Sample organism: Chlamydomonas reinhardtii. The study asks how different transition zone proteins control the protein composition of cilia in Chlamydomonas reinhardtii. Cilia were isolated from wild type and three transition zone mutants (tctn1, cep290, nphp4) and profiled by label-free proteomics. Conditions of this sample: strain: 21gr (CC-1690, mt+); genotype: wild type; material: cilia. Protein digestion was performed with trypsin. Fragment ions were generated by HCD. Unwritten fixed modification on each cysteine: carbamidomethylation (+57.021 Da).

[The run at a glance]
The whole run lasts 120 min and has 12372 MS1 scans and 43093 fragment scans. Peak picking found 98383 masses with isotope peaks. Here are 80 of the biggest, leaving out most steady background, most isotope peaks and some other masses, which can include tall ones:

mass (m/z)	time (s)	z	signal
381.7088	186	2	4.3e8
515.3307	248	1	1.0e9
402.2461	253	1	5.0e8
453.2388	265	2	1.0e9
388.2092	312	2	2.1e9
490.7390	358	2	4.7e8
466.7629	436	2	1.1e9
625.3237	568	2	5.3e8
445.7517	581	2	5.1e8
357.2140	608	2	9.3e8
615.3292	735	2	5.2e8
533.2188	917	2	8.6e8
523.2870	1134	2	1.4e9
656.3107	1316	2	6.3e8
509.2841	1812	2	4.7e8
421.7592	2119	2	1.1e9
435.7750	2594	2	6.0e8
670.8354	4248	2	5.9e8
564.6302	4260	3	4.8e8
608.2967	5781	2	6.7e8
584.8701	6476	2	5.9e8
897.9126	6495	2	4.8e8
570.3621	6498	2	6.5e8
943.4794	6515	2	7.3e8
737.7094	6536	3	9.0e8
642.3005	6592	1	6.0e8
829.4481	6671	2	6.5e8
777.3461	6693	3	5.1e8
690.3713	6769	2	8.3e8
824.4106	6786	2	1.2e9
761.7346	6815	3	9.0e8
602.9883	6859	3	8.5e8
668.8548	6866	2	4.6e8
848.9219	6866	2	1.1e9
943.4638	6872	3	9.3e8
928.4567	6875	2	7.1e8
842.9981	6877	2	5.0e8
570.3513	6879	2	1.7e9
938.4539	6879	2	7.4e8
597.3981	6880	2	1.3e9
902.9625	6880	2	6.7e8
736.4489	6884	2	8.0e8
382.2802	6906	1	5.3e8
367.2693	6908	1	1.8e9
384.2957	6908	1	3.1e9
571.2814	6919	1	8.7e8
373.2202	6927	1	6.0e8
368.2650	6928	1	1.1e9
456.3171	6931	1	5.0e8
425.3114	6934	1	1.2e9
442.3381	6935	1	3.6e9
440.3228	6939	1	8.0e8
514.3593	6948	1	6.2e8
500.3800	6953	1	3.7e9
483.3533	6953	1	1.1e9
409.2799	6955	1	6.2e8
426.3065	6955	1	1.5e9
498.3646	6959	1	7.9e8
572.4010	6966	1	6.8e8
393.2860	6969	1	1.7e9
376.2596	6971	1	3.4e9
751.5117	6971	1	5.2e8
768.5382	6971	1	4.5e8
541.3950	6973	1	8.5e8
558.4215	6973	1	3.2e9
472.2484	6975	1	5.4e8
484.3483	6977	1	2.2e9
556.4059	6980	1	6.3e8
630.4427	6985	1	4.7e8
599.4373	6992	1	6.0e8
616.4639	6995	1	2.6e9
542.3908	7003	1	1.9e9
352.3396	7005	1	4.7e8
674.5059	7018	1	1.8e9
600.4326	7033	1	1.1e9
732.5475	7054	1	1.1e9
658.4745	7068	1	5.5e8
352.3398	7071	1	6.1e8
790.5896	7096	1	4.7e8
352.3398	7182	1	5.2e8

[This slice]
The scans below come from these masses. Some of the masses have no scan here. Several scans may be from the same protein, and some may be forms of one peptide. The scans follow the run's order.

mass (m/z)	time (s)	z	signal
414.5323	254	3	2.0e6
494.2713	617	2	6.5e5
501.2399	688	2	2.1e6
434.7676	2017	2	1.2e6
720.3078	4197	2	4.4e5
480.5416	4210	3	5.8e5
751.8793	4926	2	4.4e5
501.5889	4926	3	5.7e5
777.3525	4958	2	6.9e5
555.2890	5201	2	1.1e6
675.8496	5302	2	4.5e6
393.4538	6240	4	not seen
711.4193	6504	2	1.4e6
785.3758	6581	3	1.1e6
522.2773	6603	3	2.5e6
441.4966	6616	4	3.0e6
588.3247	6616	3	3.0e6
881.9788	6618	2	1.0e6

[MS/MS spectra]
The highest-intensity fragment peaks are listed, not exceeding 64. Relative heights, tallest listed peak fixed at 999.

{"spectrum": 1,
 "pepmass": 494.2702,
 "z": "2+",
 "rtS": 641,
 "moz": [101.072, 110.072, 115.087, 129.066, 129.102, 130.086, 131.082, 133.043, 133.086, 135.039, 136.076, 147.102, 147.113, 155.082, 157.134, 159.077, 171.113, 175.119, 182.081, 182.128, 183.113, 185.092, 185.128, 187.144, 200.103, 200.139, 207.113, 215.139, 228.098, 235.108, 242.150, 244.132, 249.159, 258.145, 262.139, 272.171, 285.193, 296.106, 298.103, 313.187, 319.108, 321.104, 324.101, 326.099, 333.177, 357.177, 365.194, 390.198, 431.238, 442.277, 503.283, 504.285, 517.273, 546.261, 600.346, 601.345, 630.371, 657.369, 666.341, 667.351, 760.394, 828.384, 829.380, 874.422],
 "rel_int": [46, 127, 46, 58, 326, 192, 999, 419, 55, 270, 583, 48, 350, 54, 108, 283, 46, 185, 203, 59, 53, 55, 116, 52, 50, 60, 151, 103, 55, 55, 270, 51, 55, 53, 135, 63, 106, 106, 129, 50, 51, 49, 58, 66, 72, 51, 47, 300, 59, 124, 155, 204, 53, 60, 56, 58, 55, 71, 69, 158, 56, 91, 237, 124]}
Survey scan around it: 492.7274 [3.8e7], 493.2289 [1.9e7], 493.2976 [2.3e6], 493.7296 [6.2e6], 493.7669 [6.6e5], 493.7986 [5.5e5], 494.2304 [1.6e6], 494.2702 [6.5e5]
Possible sequences:
#1 YANHLLEK	55%
#2 KAMGPGALSR	15%
The evidence is split between these peptides.
Ion assignments for the leading candidate: 110.072 -> imm H, 129.102 -> y1-H2O, 130.086 -> y1-NH3, 136.076 -> imm Y, 147.113 -> y1, 207.113 -> a2, 235.108 -> b2, 258.145 -> y2-H2O

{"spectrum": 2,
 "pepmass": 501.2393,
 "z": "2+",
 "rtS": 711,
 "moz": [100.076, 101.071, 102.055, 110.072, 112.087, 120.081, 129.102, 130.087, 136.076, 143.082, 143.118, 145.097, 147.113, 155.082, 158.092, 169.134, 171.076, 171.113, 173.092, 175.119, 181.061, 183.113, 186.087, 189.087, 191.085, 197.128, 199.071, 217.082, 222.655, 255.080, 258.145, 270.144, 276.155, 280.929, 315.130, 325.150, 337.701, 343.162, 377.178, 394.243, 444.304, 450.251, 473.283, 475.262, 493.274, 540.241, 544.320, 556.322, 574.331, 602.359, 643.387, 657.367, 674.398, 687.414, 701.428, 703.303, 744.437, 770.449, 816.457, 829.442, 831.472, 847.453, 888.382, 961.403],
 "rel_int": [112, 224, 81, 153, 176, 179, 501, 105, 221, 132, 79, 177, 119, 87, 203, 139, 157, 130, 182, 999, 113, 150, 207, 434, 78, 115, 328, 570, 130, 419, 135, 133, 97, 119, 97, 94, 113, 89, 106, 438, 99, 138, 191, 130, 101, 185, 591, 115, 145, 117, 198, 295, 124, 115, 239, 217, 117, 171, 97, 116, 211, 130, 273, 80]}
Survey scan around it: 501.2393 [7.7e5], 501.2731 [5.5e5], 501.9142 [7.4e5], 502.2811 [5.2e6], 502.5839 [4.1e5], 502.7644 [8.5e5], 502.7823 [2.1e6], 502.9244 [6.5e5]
Possible sequences:
#1 IGQYYSDR	90%
Ion assignments: 101.071 -> imm Q, 112.087 -> imm R-NH3, 136.076 -> imm Y, 143.118 -> a2, 158.092 -> y1-NH3, 171.113 -> b2, 175.119 -> y1, 377.178 -> y3, 540.241 -> y4, 703.303 -> y5, 888.382 -> y7
Another precursor seems to contribute: NAELVATQR (2+), giving 186.087 -> b2, 315.130 -> b3, 475.262 -> y4, 574.331 -> y5, 687.414 -> y6, 816.457 -> y7

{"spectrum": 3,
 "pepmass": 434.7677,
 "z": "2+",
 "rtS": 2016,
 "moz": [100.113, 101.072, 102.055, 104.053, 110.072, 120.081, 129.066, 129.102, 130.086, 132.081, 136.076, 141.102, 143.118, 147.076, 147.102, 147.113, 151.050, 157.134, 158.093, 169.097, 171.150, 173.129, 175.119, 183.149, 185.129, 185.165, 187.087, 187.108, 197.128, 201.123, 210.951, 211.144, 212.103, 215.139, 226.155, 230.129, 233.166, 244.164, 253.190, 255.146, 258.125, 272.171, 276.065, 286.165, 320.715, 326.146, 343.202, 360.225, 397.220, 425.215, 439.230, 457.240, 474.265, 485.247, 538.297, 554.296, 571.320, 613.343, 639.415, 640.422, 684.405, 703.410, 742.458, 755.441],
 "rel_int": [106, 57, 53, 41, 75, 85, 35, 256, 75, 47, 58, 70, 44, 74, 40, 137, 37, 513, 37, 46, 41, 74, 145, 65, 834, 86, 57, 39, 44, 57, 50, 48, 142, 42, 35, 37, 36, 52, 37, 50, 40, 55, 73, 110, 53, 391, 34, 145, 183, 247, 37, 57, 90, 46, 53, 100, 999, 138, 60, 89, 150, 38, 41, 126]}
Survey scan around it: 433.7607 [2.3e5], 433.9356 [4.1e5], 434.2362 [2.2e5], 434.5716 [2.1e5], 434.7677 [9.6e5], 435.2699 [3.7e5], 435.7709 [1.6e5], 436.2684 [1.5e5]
Possible sequences:
#1 IAIPNNVK	99%
Ion assignments: 129.102 -> y1-H2O, 130.086 -> y1-NH3, 147.113 -> y1, 157.134 -> a2, 183.149 -> internal-IP-CO, 185.129 -> b2, 211.144 -> internal-IP, 212.103 -> internal-PN, 286.165 -> y5++, 326.146 -> internal-PNN, 360.225 -> y3, 425.215 -> internal-PNNV, 439.230 -> internal-IPNN, 457.240 -> y4-NH3, 474.265 -> y4, 554.296 -> y5-NH3, 571.320 -> y5, 684.405 -> y6, 755.441 -> y7

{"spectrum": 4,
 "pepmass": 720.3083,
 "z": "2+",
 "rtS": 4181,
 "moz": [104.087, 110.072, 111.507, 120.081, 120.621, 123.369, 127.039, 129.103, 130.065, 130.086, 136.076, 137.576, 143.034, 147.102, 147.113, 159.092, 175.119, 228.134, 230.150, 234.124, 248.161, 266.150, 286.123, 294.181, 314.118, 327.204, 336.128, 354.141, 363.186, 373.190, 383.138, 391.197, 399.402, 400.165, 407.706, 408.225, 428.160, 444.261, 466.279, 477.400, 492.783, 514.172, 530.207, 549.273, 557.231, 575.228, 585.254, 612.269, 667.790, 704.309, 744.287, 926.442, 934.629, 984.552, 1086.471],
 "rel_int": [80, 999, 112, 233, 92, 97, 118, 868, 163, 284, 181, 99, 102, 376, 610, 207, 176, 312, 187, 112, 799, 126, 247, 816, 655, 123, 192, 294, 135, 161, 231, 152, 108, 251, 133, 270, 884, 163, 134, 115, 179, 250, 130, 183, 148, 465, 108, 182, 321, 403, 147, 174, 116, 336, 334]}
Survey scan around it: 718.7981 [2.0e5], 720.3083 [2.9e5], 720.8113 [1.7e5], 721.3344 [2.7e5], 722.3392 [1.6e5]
Possible sequences:
#1 SEHCVMFWDTK	99%
Ion assignments: 110.072 -> imm H, 120.081 -> imm F, 129.103 -> y1-H2O, 130.086 -> y1-NH3, 147.113 -> y1, 159.092 -> imm W, 230.150 -> y2-H2O, 248.161 -> y2, 336.128 -> b3-H2O, 354.141 -> b3, 363.186 -> y3, 514.172 -> b4, 530.207 -> b8-H2O++, 549.273 -> y4, 612.269 -> y9++, 667.790 -> y10-H2O++, 744.287 -> b6, 926.442 -> y7, 1086.471 -> y8

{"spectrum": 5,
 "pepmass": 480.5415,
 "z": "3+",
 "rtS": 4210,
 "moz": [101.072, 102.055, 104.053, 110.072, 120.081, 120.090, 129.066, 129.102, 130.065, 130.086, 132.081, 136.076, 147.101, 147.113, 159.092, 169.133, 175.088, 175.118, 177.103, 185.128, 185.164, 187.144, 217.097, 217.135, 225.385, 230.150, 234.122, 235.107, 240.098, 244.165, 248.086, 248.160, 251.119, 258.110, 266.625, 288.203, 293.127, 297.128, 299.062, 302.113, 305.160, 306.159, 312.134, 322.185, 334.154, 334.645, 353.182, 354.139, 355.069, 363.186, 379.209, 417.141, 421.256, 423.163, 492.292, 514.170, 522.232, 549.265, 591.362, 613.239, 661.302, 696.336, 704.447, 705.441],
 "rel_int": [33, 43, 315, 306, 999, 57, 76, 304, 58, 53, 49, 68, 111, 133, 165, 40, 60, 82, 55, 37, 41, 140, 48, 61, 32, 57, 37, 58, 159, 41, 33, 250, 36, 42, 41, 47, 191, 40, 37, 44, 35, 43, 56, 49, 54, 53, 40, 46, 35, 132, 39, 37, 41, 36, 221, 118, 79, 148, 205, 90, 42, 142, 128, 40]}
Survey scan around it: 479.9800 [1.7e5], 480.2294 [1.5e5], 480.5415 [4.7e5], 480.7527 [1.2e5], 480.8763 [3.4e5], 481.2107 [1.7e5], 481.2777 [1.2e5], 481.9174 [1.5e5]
Same neutral mass as scan 4, in a different charge state and at about the same time. The peaks in common include that scan's b3, b4, y1, y2, y3 and y4.
Possible sequences:
#1 SEHCVMFWDTK	99%
Ion assignments: 102.055 -> imm E, 104.053 -> imm M, 110.072 -> imm H, 120.081 -> imm F, 129.102 -> y1-H2O, 130.086 -> y1-NH3, 147.113 -> y1, 159.092 -> imm W, 230.150 -> y2-H2O, 248.160 -> y2, 266.625 -> y4-NH3++, 302.113 -> internal-WD, 306.159 -> internal-FW-CO, 334.154 -> internal-FW, 354.139 -> b3, 363.186 -> y3, 514.170 -> b4, 549.265 -> y4, 613.239 -> b5, 696.336 -> y5

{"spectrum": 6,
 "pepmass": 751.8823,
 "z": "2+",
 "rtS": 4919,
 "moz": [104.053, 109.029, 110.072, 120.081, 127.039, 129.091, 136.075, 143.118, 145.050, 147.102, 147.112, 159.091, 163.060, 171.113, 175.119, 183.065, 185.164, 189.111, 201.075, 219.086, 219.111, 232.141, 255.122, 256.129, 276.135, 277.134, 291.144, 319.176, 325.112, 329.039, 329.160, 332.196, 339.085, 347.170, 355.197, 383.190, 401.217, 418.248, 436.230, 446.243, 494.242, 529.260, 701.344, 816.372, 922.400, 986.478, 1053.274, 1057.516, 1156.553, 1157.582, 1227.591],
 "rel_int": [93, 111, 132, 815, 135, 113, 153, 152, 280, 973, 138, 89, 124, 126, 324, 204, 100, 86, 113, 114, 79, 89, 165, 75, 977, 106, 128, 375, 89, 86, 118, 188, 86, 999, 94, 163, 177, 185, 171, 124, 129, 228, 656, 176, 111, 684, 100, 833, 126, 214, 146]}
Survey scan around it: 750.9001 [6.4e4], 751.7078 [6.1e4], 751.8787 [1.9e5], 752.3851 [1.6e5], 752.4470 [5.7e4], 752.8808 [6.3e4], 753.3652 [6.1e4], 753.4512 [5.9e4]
Possible sequences:
#1 AGFAVAGIDHQGFGR	99%
Ion assignments: 110.072 -> imm H, 120.081 -> imm F, 143.118 -> internal-AV-CO, 171.113 -> internal-AV, 175.119 -> y1, 219.111 -> internal-FA, 232.141 -> y2, 276.135 -> b3, 319.176 -> a4, 329.160 -> b4-H2O, 347.170 -> b4, 436.230 -> y4, 446.243 -> b5, 529.260 -> y10++, 701.344 -> y6, 816.372 -> y7, 986.478 -> y9, 1057.516 -> y10

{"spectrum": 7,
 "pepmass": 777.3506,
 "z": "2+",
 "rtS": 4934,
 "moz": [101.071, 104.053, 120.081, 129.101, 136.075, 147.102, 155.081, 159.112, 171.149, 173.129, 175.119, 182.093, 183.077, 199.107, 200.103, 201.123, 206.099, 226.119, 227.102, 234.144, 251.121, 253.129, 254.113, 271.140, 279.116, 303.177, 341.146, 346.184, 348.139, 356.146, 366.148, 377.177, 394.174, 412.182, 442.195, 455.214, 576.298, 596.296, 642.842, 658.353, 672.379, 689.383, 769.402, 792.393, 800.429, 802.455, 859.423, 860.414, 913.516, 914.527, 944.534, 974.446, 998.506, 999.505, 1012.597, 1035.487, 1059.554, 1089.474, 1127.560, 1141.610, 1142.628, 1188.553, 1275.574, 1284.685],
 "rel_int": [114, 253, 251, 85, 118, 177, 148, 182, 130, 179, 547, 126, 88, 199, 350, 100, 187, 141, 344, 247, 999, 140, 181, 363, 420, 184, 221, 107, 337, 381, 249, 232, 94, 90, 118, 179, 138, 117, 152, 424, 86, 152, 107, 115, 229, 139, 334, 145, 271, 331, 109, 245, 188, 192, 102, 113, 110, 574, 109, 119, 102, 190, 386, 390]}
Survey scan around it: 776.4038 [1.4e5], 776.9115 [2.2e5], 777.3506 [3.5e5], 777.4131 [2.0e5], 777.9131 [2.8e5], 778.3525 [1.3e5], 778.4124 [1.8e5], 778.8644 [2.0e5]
Possible sequences:
#1 MFSVDDSNPALSDR	99%
Ion assignments: 104.053 -> imm M, 120.081 -> imm F, 175.119 -> y1, 251.121 -> a2, 279.116 -> b2, 348.139 -> b3-H2O, 366.148 -> b3, 377.177 -> y3, 658.353 -> y6, 859.423 -> y8, 974.446 -> y9, 1089.474 -> y10, 1188.553 -> y11, 1275.574 -> y12
Another precursor seems to contribute: QAAPGADAAIIDQVSK (2+), giving 200.103 -> b2, 234.144 -> y2, 271.140 -> b3, 576.298 -> y5, 689.383 -> y6, 944.534 -> y9, 1284.685 -> y13

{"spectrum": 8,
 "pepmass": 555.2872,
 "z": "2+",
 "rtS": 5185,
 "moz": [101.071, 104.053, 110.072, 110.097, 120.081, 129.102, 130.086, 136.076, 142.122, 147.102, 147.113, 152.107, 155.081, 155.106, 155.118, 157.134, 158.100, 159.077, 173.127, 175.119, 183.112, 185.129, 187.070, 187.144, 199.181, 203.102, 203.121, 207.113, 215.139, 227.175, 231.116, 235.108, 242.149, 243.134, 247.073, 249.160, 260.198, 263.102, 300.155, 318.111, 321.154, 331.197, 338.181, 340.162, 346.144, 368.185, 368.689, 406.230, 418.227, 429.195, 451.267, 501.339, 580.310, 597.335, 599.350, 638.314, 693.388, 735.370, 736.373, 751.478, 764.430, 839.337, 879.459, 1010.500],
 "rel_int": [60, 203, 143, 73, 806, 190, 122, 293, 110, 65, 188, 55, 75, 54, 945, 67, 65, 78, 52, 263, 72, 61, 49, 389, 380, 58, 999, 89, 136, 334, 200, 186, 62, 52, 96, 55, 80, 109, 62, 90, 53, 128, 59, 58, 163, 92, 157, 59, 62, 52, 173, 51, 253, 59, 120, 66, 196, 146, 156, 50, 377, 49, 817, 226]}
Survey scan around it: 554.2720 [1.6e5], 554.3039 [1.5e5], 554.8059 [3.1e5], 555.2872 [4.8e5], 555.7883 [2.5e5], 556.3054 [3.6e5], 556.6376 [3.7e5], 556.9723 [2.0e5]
Possible sequences:
#1 VMDAIELYR	99%
Ion assignments: 104.053 -> imm M, 136.076 -> imm Y, 175.119 -> y1, 203.121 -> a2, 231.116 -> b2, 300.155 -> internal-DAI, 318.111 -> internal-MDA, 321.154 -> y2-NH3, 338.181 -> y2, 346.144 -> b3, 451.267 -> y3, 580.310 -> y4, 693.388 -> y5, 764.430 -> y6, 879.459 -> y7, 1010.500 -> y8

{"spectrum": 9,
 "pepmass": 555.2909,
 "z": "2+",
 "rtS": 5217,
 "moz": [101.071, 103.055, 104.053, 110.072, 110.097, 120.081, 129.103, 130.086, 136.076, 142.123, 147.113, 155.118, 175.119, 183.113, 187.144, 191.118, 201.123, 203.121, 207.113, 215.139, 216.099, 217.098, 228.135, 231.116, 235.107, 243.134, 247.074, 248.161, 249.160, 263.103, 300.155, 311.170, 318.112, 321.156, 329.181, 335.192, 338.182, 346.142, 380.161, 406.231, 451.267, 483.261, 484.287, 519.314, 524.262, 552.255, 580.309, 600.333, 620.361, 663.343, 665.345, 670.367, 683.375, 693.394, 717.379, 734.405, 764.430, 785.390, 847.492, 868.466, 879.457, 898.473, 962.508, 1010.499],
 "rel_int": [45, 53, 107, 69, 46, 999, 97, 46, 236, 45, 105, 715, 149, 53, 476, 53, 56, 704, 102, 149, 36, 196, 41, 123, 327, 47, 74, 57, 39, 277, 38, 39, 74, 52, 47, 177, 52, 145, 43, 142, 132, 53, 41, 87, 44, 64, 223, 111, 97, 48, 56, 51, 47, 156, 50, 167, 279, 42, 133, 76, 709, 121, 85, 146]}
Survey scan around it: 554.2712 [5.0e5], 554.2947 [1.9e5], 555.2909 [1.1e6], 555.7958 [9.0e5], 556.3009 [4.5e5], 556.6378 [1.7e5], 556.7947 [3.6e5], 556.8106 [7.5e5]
Same precursor as scan 8. Shared peaks include scan 8's y1, y2, y3, y4, y5, y6, y7 and y8.
Possible sequences:
#1 VMDAIELYR	90%
Ion assignments: 104.053 -> imm M, 136.076 -> imm Y, 175.119 -> y1, 203.121 -> a2, 231.116 -> b2, 300.155 -> internal-DAI, 318.112 -> internal-MDA, 321.156 -> y2-NH3, 338.182 -> y2, 346.142 -> b3, 451.267 -> y3, 580.309 -> y4, 693.394 -> y5, 764.430 -> y6, 879.457 -> y7, 1010.499 -> y8
Another precursor seems to contribute: FDLNTLASTK (2+), giving 147.113 -> y1, 248.161 -> y2, 263.103 -> b2, 335.192 -> y3, 406.231 -> y4, 519.314 -> y5, 620.361 -> y6, 734.405 -> y7, 847.492 -> y8

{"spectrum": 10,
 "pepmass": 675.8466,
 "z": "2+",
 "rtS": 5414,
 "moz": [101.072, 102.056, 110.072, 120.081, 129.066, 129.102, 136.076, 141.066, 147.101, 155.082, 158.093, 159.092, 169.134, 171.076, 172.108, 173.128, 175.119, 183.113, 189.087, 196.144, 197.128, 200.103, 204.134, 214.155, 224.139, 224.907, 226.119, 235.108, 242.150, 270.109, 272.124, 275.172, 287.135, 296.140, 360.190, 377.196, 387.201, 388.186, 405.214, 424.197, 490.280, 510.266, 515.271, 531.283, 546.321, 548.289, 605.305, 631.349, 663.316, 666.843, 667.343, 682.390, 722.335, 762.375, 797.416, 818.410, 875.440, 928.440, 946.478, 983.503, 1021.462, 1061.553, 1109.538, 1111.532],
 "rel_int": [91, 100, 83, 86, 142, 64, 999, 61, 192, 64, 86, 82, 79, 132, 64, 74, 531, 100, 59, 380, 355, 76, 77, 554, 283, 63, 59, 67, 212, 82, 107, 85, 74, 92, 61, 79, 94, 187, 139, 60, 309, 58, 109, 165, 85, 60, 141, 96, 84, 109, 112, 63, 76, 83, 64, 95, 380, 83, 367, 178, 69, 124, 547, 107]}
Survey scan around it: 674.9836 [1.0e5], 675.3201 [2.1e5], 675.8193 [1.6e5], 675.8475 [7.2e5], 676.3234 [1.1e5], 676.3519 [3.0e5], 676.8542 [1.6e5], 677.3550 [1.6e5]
Possible sequences:
#1 QLYAGNVDLAMR	99%
Ion assignments: 101.072 -> a1, 129.066 -> internal-AG, 136.076 -> imm Y, 158.093 -> y1-NH3, 175.119 -> y1, 214.155 -> a2, 224.139 -> b2-H2O, 235.108 -> internal-YA, 242.150 -> b2, 377.196 -> y3, 387.201 -> b3-H2O, 388.186 -> b3-NH3, 405.214 -> b3, 490.280 -> y4, 605.305 -> y5, 666.843 -> p-H2O++, 667.343 -> p-H2O++ M+1, 875.440 -> y8, 946.478 -> y9, 1109.538 -> y10

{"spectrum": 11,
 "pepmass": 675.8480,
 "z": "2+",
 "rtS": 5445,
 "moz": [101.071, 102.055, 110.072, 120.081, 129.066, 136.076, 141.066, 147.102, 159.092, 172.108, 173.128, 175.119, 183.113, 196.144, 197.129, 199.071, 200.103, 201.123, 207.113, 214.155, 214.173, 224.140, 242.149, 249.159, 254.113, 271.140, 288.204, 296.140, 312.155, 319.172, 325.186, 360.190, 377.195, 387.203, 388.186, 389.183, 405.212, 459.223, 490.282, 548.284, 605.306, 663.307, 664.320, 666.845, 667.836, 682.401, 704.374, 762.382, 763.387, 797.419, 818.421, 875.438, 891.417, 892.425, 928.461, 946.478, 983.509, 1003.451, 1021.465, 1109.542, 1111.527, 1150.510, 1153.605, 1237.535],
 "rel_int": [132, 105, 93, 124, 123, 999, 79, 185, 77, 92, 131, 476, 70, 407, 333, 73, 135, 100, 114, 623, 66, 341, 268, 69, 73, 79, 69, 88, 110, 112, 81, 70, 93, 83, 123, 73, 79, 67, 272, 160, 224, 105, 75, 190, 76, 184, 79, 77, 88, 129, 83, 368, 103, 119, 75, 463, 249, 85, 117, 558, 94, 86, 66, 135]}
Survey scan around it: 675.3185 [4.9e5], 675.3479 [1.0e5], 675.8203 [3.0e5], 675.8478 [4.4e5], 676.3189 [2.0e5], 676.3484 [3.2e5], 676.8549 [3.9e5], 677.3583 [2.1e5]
Same precursor as scan 10. The peaks in common include that scan's b3, y1, y3, y4, y5, y8, y9 and y10.
Possible sequences:
#1 QLYAGNVDLAMR	99%
Ion assignments: 101.071 -> a1, 129.066 -> internal-AG, 136.076 -> imm Y, 175.119 -> y1, 214.155 -> a2, 224.140 -> b2-H2O, 242.149 -> b2, 271.140 -> internal-GNV, 377.195 -> y3, 387.203 -> b3-H2O, 388.186 -> b3-NH3, 405.212 -> b3, 459.223 -> b4-NH3, 490.282 -> y4, 605.306 -> y5, 666.845 -> p-H2O++, 704.374 -> y6, 818.421 -> y7, 875.438 -> y8, 928.461 -> y9-H2O, 946.478 -> y9, 1109.542 -> y10

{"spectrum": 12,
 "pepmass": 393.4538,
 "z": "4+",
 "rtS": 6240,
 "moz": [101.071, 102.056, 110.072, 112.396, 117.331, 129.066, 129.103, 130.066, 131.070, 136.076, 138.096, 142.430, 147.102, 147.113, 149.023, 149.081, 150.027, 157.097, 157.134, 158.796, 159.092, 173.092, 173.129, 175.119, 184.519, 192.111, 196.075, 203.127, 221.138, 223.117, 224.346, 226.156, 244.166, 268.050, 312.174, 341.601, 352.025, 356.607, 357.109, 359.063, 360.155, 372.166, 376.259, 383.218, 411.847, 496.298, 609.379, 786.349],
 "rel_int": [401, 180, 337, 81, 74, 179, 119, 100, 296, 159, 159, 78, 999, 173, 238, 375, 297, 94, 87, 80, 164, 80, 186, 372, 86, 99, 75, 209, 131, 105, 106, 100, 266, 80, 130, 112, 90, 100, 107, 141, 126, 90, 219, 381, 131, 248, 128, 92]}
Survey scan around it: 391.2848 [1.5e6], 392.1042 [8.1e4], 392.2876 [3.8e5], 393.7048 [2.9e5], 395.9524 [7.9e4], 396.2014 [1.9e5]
Possible sequences:
#1 GAEAYHFWLLAHR	99%
Ion assignments: 101.071 -> a2, 102.056 -> imm E, 110.072 -> imm H, 129.066 -> b2, 136.076 -> imm Y, 159.092 -> imm W, 175.119 -> y1, 192.111 -> y3++, 312.174 -> y2, 372.166 -> internal-AYH, 383.218 -> y3, 496.298 -> y4, 609.379 -> y5

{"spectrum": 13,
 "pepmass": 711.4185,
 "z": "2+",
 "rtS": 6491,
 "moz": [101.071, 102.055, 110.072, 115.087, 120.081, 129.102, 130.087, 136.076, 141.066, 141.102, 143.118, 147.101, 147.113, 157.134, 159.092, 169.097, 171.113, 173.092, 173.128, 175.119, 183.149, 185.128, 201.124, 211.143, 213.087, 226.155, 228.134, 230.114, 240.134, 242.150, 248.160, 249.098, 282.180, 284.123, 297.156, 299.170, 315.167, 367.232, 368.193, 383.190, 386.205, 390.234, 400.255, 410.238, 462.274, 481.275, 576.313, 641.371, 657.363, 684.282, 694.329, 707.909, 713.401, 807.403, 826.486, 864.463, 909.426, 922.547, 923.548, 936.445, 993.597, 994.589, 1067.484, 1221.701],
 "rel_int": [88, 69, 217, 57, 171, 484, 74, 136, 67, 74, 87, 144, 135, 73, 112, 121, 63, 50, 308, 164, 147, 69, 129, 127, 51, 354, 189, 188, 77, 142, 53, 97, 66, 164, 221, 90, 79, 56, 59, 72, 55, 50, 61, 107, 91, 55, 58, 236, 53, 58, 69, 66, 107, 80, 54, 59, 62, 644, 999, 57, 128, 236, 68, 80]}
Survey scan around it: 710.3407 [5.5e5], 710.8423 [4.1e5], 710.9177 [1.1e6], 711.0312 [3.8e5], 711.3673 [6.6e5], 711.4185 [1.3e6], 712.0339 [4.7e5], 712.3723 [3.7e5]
Possible sequences:
#1 SIGGLAPLAPIQQR at M+1	90%
Ion assignments: 101.071 -> imm Q, 173.128 -> a2, 175.119 -> y1, 201.124 -> b2, 228.134 -> internal-IGG, 240.134 -> b3-H2O, 242.150 -> internal-GLA, 282.180 -> internal-LAP, 297.156 -> b4-H2O, 299.170 -> internal-GGLA, 315.167 -> b4, 410.238 -> b5-H2O, 481.275 -> b6-H2O, 641.371 -> y5, 922.547 -> y8, 923.548 -> y8 M+1

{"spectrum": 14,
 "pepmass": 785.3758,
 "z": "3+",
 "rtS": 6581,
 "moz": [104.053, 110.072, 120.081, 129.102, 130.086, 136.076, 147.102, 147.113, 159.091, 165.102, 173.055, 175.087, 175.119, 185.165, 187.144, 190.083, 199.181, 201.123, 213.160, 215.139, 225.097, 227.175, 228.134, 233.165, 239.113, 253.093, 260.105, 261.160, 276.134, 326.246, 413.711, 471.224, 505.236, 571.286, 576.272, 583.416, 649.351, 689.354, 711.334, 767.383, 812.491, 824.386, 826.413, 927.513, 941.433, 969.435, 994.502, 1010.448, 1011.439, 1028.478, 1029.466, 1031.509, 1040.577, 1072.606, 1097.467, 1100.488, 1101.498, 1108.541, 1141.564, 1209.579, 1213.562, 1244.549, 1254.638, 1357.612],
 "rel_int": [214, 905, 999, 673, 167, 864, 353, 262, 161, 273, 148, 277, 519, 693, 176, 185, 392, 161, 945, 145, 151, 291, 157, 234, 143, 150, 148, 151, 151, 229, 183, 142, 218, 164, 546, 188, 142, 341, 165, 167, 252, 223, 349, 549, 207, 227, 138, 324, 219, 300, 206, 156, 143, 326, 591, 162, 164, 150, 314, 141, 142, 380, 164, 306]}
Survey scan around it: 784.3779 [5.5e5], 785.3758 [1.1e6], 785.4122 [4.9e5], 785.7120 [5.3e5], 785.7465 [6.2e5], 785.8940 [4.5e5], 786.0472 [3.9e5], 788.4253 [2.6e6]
Possible sequences:
#1 FQDHVDNLMLLSDHLASNER	90%
Ion assignments: 104.053 -> imm M, 110.072 -> imm H, 120.081 -> imm F, 175.119 -> y1, 276.134 -> b2, 413.711 -> y7++, 471.224 -> y8++, 505.236 -> y4, 571.286 -> y10++, 576.272 -> y5, 689.354 -> y6, 824.386 -> b14-H2O++, 826.413 -> y7, 941.433 -> y8, 969.435 -> b8, 1010.448 -> y9-H2O, 1011.439 -> y9-NH3, 1028.478 -> y9, 1100.488 -> b9, 1101.498 -> b9 M+1, 1141.564 -> y10, 1213.562 -> b10, 1254.638 -> y11

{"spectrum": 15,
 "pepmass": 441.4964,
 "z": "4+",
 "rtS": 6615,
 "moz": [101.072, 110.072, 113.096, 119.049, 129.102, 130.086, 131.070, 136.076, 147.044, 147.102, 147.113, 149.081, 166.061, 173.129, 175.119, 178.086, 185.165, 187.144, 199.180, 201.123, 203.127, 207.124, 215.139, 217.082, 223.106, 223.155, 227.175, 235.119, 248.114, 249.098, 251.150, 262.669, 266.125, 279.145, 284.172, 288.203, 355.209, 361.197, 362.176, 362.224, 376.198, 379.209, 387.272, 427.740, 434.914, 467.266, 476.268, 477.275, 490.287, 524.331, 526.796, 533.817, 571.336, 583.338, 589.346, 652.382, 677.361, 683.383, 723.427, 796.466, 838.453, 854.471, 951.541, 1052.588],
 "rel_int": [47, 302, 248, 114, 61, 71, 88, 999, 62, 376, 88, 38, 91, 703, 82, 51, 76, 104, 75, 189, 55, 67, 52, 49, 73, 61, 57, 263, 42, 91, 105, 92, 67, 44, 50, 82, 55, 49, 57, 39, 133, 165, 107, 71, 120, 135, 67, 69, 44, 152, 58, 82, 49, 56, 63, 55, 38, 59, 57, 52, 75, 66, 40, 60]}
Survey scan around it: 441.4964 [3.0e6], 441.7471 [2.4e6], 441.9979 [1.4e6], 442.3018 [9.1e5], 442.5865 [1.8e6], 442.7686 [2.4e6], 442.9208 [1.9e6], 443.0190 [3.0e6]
Possible sequences:
#1 YSLPHLTLDAQHVLR	99%
Ion assignments: 101.072 -> imm Q, 110.072 -> imm H, 136.076 -> imm Y, 175.119 -> y1, 223.106 -> a2, 262.669 -> y4++, 288.203 -> y2, 387.272 -> y3, 434.914 -> y11+++, 467.266 -> y12+++, 476.268 -> y8++, 524.331 -> y4, 526.796 -> y9++, 583.338 -> y10++, 677.361 -> internal-PHLTLD, 723.427 -> y6, 838.453 -> y7, 951.541 -> y8, 1052.588 -> y9

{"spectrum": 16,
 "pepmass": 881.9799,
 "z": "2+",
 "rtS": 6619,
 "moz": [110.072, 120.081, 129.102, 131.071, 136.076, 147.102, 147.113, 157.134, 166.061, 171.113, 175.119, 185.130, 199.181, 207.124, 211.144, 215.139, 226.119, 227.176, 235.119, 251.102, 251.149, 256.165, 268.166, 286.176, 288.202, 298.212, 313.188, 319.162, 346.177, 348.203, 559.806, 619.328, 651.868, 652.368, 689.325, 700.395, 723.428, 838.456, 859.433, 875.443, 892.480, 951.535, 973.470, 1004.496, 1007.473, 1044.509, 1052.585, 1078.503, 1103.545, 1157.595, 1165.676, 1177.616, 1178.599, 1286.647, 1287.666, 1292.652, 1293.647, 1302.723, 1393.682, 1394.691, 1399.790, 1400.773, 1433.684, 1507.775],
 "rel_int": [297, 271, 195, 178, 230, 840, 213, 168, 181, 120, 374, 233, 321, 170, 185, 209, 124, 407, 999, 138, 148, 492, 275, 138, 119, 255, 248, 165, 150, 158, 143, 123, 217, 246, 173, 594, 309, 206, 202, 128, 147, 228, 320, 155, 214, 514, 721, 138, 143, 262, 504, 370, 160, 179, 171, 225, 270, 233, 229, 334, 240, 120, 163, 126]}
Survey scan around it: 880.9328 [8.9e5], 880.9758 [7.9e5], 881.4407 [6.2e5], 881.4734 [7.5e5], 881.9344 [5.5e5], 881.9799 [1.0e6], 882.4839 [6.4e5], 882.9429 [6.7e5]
The same neutral mass as scan 15, at another charge and at about the same time. The peaks in common include that scan's y1, y2, y6, y7, y8 and y9.
Possible sequences:
#1 YSLPHLTLDAQHVLR	90%
Ion assignments: 110.072 -> imm H, 136.076 -> imm Y, 175.119 -> y1, 251.102 -> b2, 288.202 -> y2, 346.177 -> b3-H2O, 348.203 -> internal-LPH, 651.868 -> y11++, 652.368 -> y11++ M+1, 700.395 -> y12++, 723.428 -> y6, 838.456 -> y7, 951.535 -> y8, 1052.585 -> y9, 1165.676 -> y10, 1302.723 -> y11, 1399.790 -> y12
Another precursor seems to contribute: GNGTFELANGLTYSYR (2+), giving 689.325 -> y5, 859.433 -> y7, 973.470 -> y8, 1044.509 -> y9, 1157.595 -> y10

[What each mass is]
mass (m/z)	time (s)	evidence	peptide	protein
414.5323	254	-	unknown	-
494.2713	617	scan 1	YANHLLEK (uncertain)	Intraflagellar transport protein 121 (A8JFR3), if the peptide is right
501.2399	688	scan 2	IGQYYSDR	Intraflagellar transport protein 121 (A8JFR3)
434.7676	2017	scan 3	IAIPNNVK	Intraflagellar transport protein 121 (A8JFR3)
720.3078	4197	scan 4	SEHCVMFWDTK	Intraflagellar transport protein 121 (A8JFR3)
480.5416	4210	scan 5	SEHCVMFWDTK	Intraflagellar transport protein 121 (A8JFR3)
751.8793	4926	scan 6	AGFAVAGIDHQGFGR	Serine aminopeptidase S33 domain-containing protein (A0A2K3DE38)
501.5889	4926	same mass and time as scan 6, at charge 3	AGFAVAGIDHQGFGR	Serine aminopeptidase S33 domain-containing protein (A0A2K3DE38)
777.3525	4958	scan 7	MFSVDDSNPALSDR	Intraflagellar transport protein 121 (A8JFR3)
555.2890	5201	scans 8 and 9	VMDAIELYR	Intraflagellar transport protein 121 (A8JFR3)
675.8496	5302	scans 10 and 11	QLYAGNVDLAMR	Intraflagellar transport protein 121 (A8JFR3)
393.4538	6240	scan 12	GAEAYHFWLLAHR	Intraflagellar transport protein 121 (A8JFR3)
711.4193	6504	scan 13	SIGGLAPLAPIQQR at M+1	Serine aminopeptidase S33 domain-containing protein (A0A2K3DE38)
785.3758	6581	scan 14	FQDHVDNLMLLSDHLASNER	Serine aminopeptidase S33 domain-containing protein (A0A2K3DE38)
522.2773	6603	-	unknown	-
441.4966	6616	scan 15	YSLPHLTLDAQHVLR	Intraflagellar transport protein 121 (A8JFR3)
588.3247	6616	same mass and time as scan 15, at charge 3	YSLPHLTLDAQHVLR	Intraflagellar transport protein 121 (A8JFR3)
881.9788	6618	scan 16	YSLPHLTLDAQHVLR	Intraflagellar transport protein 121 (A8JFR3)

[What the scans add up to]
- Scans 2, 3, 4, 5, 7, 8, 9, 10, 11, 12, 15 and 16: 8 peptides of Intraflagellar transport protein 121 (CHLRE_11g475000v5, A8JFR3). These scans cover residues 9-16, 358-368, 470-483, 521-535, 795-802, 919-927 and 1026-1050 of its 1224 residues. Scan 1 may belong here too.
- Scans 6, 13 and 14: 3 peptides of Serine aminopeptidase S33 domain-containing protein (CHLRE_09g390541v5, A0A2K3DE38). These scans cover residues 99-113, 124-143 and 574-587 of its 636 residues.